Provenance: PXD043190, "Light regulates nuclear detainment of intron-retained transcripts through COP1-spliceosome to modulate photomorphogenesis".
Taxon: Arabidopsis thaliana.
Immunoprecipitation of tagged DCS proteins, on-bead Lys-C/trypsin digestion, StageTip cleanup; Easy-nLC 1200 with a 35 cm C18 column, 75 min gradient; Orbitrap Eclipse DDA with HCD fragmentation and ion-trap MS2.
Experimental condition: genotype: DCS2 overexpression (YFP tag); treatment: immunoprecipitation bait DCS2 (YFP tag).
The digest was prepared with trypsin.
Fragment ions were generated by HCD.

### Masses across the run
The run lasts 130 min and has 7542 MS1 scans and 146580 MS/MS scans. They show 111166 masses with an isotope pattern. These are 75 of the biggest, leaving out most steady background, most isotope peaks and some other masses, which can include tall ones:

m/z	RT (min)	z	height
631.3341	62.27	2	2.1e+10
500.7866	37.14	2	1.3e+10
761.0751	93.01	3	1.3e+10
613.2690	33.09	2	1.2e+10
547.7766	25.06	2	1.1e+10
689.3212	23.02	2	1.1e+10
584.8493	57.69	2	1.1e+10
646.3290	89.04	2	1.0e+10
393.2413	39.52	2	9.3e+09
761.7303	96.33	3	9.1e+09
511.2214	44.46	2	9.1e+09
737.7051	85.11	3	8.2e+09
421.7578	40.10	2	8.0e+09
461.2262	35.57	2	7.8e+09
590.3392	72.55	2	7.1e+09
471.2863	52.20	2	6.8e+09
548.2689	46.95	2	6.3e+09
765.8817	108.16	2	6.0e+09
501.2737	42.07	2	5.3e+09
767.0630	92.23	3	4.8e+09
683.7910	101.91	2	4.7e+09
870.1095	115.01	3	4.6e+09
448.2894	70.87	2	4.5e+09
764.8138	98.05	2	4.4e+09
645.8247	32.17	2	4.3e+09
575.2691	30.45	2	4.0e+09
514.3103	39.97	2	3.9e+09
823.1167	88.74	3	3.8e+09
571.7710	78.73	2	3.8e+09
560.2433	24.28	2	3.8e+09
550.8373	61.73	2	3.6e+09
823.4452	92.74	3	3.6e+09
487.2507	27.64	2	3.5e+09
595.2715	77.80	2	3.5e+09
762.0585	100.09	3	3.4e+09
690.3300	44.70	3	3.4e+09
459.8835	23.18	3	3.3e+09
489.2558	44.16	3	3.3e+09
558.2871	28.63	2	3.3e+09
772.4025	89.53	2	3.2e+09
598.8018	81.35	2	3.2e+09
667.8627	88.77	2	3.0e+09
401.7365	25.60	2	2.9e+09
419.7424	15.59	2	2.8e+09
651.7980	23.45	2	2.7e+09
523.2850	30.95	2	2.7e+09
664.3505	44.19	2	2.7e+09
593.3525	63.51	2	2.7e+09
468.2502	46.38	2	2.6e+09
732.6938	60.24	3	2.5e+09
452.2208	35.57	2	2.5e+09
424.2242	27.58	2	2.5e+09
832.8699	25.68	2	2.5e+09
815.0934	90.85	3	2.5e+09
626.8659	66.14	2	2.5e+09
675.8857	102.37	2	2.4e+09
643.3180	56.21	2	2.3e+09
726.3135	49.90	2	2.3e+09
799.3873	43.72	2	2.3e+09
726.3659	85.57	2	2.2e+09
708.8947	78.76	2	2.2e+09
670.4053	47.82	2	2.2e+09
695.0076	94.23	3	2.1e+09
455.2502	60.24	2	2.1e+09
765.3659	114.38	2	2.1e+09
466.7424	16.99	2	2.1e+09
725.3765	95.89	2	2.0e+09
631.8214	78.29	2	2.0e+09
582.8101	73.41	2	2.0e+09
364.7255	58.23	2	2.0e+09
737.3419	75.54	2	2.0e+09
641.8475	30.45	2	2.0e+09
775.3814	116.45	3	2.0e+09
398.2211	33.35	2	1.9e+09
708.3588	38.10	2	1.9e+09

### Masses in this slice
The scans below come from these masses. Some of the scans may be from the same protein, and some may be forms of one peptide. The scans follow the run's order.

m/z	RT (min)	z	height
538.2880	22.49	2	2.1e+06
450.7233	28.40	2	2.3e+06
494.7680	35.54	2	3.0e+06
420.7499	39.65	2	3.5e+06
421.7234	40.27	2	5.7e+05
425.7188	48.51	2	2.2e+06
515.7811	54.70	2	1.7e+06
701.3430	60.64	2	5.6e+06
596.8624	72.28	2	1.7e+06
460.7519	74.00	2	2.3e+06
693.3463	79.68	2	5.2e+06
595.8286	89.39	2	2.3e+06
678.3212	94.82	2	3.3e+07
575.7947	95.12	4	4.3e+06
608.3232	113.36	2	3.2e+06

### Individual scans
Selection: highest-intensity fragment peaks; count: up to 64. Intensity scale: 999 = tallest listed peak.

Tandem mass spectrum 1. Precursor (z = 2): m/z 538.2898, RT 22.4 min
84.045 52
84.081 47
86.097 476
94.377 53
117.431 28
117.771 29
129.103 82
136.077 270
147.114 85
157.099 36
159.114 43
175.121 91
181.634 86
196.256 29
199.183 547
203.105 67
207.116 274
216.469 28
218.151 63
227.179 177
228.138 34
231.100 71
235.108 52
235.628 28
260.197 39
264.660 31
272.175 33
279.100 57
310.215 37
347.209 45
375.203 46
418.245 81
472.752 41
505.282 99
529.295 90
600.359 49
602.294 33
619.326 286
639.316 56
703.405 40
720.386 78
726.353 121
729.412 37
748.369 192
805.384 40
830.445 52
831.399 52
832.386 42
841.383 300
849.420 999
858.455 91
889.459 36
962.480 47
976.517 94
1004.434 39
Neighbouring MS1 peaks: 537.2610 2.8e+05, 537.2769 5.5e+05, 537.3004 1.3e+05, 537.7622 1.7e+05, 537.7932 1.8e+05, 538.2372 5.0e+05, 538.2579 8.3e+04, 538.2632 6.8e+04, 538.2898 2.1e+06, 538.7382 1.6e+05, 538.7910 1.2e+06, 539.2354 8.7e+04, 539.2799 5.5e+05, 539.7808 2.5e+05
First choice: LITENSAATR, very high, 99%
Labelled peaks:
84.045 E-H2O immonium
86.097 L/I immonium
175.121 y1
199.183 a2
203.105 internal TE-CO
227.179 b2
231.100 internal TE
310.215 b3-H2O
347.209 y3
418.245 y4
472.752 y9-H2O++
505.282 y5
529.295 precursor-H2O++
602.294 y6-NH3
619.326 y6
748.369 y7
831.399 y8-H2O
832.386 y8-NH3
849.420 y8

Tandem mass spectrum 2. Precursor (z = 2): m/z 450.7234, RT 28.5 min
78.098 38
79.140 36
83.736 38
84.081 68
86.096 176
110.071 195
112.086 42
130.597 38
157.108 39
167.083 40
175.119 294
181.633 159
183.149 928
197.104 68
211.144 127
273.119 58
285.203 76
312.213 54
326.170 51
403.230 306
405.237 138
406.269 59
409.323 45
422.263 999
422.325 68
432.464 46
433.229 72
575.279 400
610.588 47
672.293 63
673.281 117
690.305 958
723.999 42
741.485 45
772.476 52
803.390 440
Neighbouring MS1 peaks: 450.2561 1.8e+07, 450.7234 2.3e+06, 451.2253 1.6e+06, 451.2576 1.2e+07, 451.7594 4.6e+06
First choice: PLN(deam)GDLDR, very high, 99%
Labelled peaks:
86.096 L/I immonium
112.086 R-NH3 immonium
157.108 y1-H2O
175.119 y1
183.149 a2
211.144 b2
273.119 y2-NH3
326.170 b3
403.230 y3
575.279 y5
672.293 y6-H2O
673.281 y6-NH3
690.305 y6
803.390 y7

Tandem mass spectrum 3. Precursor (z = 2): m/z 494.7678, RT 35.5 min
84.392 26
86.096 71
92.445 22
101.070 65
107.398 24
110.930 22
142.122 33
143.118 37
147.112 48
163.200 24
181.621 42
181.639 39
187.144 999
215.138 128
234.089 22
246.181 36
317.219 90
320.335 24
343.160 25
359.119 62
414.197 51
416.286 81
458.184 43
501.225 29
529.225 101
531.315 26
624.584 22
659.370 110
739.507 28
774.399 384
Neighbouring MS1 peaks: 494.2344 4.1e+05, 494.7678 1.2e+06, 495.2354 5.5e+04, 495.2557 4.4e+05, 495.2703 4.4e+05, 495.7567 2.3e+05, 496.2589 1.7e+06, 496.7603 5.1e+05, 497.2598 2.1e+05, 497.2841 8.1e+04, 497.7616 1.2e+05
First choice: TLDGADVAVK, very high, 99%
Labelled peaks:
86.096 L/I immonium
147.112 y1
187.144 a2
215.138 b2
246.181 y2
317.219 y3
343.160 internal GADV
359.119 internal DGAD
416.286 y4
531.315 y5
659.370 y7
774.399 y8

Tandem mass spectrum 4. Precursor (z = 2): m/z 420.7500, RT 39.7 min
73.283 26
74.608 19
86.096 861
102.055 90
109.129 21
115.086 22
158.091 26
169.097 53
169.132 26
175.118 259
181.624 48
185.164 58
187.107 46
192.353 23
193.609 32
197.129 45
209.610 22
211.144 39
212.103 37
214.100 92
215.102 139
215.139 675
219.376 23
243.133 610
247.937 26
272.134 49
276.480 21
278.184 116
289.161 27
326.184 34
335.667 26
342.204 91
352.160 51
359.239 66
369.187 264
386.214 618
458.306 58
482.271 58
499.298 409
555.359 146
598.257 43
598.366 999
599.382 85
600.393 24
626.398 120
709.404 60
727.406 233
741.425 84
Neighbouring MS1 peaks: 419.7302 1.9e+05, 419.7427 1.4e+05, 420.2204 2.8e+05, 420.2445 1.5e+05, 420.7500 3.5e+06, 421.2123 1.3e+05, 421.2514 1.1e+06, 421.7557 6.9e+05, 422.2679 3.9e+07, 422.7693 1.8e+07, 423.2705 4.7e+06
First choice: LEVLPNR, very high, 99%
Labelled peaks:
86.096 L/I immonium
102.055 E immonium
158.091 y1-NH3
175.118 y1
211.144 internal LP
212.103 internal PN
215.139 a2
243.133 b2
272.134 y2-NH3
289.161 y2
342.204 b3
369.187 y3-NH3
386.214 y3
482.271 y4-NH3
499.298 y4
598.366 y5
709.404 y6-H2O
727.406 y6

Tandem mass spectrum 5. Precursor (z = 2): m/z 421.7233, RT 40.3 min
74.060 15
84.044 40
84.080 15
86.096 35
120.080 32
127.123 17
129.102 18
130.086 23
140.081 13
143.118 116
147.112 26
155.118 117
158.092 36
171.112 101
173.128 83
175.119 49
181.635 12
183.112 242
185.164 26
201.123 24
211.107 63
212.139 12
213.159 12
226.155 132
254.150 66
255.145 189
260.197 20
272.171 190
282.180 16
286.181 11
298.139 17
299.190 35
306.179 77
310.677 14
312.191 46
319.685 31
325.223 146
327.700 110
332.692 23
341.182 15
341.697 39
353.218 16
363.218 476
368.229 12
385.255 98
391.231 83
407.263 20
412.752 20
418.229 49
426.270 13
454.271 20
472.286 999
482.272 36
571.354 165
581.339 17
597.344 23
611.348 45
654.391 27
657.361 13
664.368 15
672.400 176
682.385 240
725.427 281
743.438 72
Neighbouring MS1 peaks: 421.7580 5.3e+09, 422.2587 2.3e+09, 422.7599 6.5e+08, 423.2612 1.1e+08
First choice: no reliable match
Some peaks fit a peptide that may have been co-isolated: VATVSLPR [z=2] - b2 171.112, y1 175.119, y2 272.171, y3 385.255, y4 472.286, y5 571.354, y6 672.400, y7 743.438

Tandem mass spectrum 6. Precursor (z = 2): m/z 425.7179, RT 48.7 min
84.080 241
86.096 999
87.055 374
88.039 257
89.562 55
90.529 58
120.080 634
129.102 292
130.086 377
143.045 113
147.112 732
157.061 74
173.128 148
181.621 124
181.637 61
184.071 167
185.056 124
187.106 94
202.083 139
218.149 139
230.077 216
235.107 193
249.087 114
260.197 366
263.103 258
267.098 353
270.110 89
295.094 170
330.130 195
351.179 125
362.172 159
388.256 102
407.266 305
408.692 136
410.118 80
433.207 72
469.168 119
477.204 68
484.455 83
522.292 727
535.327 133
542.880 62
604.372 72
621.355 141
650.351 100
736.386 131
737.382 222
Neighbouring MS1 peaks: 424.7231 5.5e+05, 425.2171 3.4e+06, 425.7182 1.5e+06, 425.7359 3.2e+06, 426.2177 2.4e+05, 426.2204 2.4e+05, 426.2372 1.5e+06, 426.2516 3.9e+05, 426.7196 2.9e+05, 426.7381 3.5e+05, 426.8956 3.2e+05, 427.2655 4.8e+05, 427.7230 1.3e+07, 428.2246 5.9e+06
First choice: NDVDFLK, high, 95%
Labelled peaks:
84.080 K-NH3 immonium
86.096 L/I immonium
87.055 a1
88.039 D immonium
120.080 F immonium
129.102 y1-H2O
130.086 y1-NH3
147.112 y1
202.083 a2
230.077 b2
235.107 internal DF-CO
260.197 y2
263.103 internal DF
330.130 internal DVD
362.172 internal VDF
407.266 y3
522.292 y4
621.355 y5
736.386 y6
Looks chimeric with: LSDFGLAK [z=2] - y2 218.149, y4 388.256, y5 535.327, y6 650.351, y7 737.382

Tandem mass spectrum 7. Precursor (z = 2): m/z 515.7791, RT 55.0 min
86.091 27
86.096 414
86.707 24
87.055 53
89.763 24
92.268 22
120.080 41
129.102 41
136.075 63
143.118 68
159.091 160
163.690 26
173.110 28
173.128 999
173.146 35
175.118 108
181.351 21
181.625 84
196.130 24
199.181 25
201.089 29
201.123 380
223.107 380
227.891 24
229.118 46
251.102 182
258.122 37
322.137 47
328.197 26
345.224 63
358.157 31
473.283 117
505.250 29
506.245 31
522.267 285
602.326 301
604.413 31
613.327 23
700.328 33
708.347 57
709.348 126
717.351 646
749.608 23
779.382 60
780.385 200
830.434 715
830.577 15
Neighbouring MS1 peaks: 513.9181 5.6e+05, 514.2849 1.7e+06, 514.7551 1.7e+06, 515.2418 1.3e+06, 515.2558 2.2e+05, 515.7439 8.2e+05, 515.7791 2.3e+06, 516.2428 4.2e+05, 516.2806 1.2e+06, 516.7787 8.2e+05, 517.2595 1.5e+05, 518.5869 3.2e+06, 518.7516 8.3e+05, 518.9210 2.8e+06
First choice: SLLDEQGLR, very high, 99%
Labelled peaks:
86.096 L/I immonium
173.128 a2
175.118 y1
201.123 b2
229.118 internal LD
328.197 y3-NH3
345.224 y3
358.157 internal LDE
473.283 y4
602.326 y5
700.328 y6-NH3
717.351 y6
830.434 y7

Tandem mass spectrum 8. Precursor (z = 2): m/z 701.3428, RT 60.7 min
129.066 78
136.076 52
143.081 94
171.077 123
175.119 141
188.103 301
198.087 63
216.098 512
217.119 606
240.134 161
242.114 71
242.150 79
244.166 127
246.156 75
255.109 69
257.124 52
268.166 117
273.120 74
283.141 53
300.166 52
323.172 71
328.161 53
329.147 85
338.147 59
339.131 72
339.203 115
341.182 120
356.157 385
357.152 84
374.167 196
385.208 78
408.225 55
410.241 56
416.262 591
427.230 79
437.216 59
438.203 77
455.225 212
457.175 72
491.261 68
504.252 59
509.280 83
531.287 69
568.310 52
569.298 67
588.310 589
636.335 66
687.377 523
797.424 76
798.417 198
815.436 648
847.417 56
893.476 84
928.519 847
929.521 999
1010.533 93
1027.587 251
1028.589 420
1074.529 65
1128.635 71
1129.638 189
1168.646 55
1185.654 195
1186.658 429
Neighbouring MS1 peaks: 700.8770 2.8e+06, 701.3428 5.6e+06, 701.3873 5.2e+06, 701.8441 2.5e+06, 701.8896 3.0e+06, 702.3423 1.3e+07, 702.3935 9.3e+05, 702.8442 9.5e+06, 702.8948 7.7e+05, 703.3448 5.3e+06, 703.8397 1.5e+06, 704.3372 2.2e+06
First choice: GAAGAGGLFPM(ox)PDPK, high, 90%
Labelled peaks:
129.066 b2
244.166 y2
257.124 b4
300.166 a5
328.161 b5
341.182 y3-H2O
636.335 y6-CH4SO
1010.533 y10-CH4SO
1074.529 y10

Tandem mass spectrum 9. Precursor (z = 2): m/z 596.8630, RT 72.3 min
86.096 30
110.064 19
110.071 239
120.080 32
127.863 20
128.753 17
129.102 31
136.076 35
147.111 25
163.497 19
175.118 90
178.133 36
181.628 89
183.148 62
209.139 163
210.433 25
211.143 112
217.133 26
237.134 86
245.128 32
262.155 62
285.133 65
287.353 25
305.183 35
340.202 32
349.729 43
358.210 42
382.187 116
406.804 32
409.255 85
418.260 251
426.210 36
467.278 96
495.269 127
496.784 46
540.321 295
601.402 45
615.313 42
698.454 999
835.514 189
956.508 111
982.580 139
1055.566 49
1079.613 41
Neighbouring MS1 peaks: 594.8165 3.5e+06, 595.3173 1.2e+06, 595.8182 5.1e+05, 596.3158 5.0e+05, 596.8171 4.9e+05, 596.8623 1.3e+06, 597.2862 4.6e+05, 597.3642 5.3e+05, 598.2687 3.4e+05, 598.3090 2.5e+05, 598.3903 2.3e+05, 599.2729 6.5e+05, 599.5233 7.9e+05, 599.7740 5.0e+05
First choice: LPFHPITIVR, very high, 99%
Labelled peaks:
86.096 L/I immonium
110.071 H immonium
120.080 F immonium
175.118 y1
183.148 a2
211.143 b2
217.133 internal PF-CO
245.128 internal PF
285.133 internal FH
340.202 b3-H2O
349.729 y6++
358.210 b3
382.187 internal PFH
409.255 y7-H2O++
418.260 y7++
467.278 a4
495.269 b4
540.321 y9++
601.402 y5
698.454 y6
835.514 y7
982.580 y8

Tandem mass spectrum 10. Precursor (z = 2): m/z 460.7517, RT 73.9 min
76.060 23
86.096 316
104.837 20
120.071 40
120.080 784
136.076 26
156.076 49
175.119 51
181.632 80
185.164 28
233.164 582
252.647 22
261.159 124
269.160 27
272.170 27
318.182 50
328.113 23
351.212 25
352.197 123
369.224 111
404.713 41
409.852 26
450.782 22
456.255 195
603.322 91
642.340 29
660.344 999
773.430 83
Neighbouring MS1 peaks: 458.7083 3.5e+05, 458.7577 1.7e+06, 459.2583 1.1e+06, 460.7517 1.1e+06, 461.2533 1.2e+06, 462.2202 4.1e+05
First choice: FLGFSPPR, very high, 99%
Labelled peaks:
86.096 L/I immonium
120.080 F immonium
175.119 y1
233.164 a2
261.159 b2
272.170 y2
318.182 b3
351.212 y3-H2O
352.197 y3-NH3
369.224 y3
456.255 y4
603.322 y5
642.340 y6-H2O
660.344 y6
773.430 y7

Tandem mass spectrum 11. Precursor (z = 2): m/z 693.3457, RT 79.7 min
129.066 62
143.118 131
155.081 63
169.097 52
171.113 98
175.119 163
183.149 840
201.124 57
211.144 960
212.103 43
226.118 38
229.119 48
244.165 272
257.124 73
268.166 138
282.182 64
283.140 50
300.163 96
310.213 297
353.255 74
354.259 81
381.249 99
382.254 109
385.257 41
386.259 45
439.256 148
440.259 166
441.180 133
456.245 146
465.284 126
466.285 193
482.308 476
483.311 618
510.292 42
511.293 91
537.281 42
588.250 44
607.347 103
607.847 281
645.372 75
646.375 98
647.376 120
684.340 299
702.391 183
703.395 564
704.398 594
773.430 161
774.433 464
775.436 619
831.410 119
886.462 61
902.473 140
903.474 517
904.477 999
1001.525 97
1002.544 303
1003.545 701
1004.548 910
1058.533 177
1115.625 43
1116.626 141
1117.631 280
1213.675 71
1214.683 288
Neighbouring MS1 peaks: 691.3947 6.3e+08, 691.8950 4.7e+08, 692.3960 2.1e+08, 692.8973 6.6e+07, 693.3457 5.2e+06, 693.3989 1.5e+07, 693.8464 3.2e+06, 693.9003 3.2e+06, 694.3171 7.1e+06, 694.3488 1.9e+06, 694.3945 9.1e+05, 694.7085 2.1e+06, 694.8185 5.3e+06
Compared with scan 8, this peptide measures about 15.99 Da lighter. Recurring here: that scan's b2, b4 and y2. Moved by the same mass: scan 8's y10 to 1058.533.
First choice: GAAGAGGLFPMPDPK, high, 90%
Labelled peaks:
129.066 b2
244.165 y2
257.124 b4
456.245 y4
537.281 b8-H2O
684.340 y6
831.410 y7
1058.533 y10

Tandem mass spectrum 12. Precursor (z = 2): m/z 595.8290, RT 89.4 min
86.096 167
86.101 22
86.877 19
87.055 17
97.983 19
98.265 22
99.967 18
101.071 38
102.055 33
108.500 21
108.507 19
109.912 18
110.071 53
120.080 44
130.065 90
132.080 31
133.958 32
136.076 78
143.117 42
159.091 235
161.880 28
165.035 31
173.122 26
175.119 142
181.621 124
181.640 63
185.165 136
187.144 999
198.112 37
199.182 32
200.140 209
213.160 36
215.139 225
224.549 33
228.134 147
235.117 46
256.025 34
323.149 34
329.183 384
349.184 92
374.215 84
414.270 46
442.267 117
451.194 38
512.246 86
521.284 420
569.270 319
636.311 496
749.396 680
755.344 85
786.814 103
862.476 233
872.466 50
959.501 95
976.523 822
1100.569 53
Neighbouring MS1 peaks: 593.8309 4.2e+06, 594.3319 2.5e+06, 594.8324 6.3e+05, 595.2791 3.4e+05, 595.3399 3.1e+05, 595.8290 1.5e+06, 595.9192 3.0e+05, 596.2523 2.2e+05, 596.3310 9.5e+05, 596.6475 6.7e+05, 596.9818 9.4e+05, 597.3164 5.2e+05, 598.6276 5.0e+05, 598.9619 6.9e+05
First choice: TINLIDFGAAR, very high, 99%
Labelled peaks:
86.096 L/I immonium
87.055 N immonium
120.080 F immonium
175.119 y1
187.144 a2
200.140 internal IN-CO
215.139 b2
228.134 internal IN
329.183 b3
374.215 y4
414.270 a4
442.267 b4
521.284 y5
636.311 y6
749.396 y7
862.476 y8
959.501 y9-NH3
976.523 y9

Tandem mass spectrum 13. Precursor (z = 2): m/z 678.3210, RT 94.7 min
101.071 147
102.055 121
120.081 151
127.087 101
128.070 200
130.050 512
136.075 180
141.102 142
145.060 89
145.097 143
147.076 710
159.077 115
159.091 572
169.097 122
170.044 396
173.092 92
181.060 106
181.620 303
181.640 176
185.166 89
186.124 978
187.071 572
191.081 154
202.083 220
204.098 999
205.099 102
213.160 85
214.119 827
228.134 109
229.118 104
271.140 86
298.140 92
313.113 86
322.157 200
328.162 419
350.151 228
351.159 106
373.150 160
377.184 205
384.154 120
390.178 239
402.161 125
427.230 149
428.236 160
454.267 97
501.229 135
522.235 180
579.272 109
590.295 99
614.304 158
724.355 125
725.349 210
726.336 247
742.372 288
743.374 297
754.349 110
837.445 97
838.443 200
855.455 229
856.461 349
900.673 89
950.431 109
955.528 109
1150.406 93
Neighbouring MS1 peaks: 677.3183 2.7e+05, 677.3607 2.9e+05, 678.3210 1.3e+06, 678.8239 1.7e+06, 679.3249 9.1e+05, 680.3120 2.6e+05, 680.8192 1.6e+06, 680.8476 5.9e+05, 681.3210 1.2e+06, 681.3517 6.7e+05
First choice: no confident match

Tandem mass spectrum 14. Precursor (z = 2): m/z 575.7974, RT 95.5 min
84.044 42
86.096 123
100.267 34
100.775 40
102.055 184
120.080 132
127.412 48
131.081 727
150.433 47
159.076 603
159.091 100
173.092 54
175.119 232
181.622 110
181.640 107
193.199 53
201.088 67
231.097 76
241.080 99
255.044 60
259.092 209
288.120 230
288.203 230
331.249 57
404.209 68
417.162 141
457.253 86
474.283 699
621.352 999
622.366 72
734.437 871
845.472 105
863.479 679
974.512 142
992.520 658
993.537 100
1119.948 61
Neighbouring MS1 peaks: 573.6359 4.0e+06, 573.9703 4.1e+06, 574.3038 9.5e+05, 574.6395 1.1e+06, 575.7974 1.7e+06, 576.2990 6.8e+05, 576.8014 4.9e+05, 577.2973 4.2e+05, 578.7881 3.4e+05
First choice: SAEELFWLR, very high, 99%
Labelled peaks:
84.044 E-H2O immonium
86.096 L/I immonium
102.055 E immonium
120.080 F immonium
131.081 a2
159.076 b2
159.091 W immonium
173.092 internal AE-CO
175.119 y1
201.088 internal AE
231.097 internal EE-CO
241.080 internal EE-H2O
259.092 internal EE
288.120 b3
288.203 y2
417.162 b4
457.253 y3-NH3
474.283 y3
621.352 y4
734.437 y5
845.472 y6-H2O
863.479 y6
974.512 y7-H2O
992.520 y7

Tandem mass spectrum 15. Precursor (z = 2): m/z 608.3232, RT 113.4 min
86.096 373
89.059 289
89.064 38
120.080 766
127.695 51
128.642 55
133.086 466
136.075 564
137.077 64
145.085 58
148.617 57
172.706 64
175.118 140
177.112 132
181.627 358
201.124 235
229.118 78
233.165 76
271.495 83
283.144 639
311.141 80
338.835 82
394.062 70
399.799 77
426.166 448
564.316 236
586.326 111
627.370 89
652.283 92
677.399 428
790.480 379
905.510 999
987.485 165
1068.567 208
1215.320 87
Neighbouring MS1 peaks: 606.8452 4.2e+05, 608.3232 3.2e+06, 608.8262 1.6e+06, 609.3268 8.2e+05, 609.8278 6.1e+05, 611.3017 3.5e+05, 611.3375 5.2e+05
First choice: FYDLIELFR, very high, 99%
Labelled peaks:
86.096 L/I immonium
120.080 F immonium
136.075 Y immonium
137.077 Y immonium isotope
175.118 y1
201.124 internal DL-CO
229.118 internal DL
283.144 a2
311.141 b2
426.166 b3
564.316 y4
677.399 y5
790.480 y6
905.510 y7
1068.567 y8

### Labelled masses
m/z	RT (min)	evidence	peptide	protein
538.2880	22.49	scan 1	LITENSAATR	hypothetical protein (A0A7G2ECF9)
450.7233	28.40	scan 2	PLN(deam)GDLDR	PP2A1
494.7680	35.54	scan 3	TLDGADVAVK	hypothetical protein (A0A7G2ECF9)
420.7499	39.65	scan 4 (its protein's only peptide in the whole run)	LEVLPNR	MRS2-11 (rests on one peptide)
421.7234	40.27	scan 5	unknown	-
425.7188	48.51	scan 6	NDVDFLK	hypothetical protein (A0A7G2ECF9)
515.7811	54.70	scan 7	SLLDEQGLR	CASP
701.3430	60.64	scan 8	GAAGAGGLFPM(ox)PDPK	Calcium load-activated calcium channel (Q8LDF3)
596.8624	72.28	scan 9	LPFHPITIVR	Calcium load-activated calcium channel (Q8LDF3)
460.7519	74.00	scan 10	FLGFSPPR	Calcium load-activated calcium channel (Q8LDF3)
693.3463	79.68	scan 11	GAAGAGGLFPMPDPK	Calcium load-activated calcium channel (Q8LDF3)
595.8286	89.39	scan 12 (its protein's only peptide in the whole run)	TINLIDFGAAR	ABC1 (rests on one peptide)
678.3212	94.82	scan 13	unknown	-
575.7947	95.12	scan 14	SAEELFWLR	hypothetical protein (A0A7G2ECF9)
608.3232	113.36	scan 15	FYDLIELFR	PP2A1 (or a close relative)

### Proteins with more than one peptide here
- Scans 1, 3, 6 and 14: 4 peptides of hypothetical protein (AT9943_LOCUS8918, A0A7G2ECF9). These scans cover residues 52-58, 80-88, 287-296 and 591-600 of its 824 residues.
- Scans 2 and 15: 2 peptides of Serine/threonine-protein phosphatase PP2A-1 catalytic subunit (PP2A1, Q07099). These scans cover residues 2-9 and 59-67 of its 306 residues. 1 of the peptides could also come from a close relative.
- Scans 8, 9, 10 and 11: 3 peptides of Calcium load-activated calcium channel (Q8LDF3). These scans cover residues 128-137 and 172-194 of its 196 residues.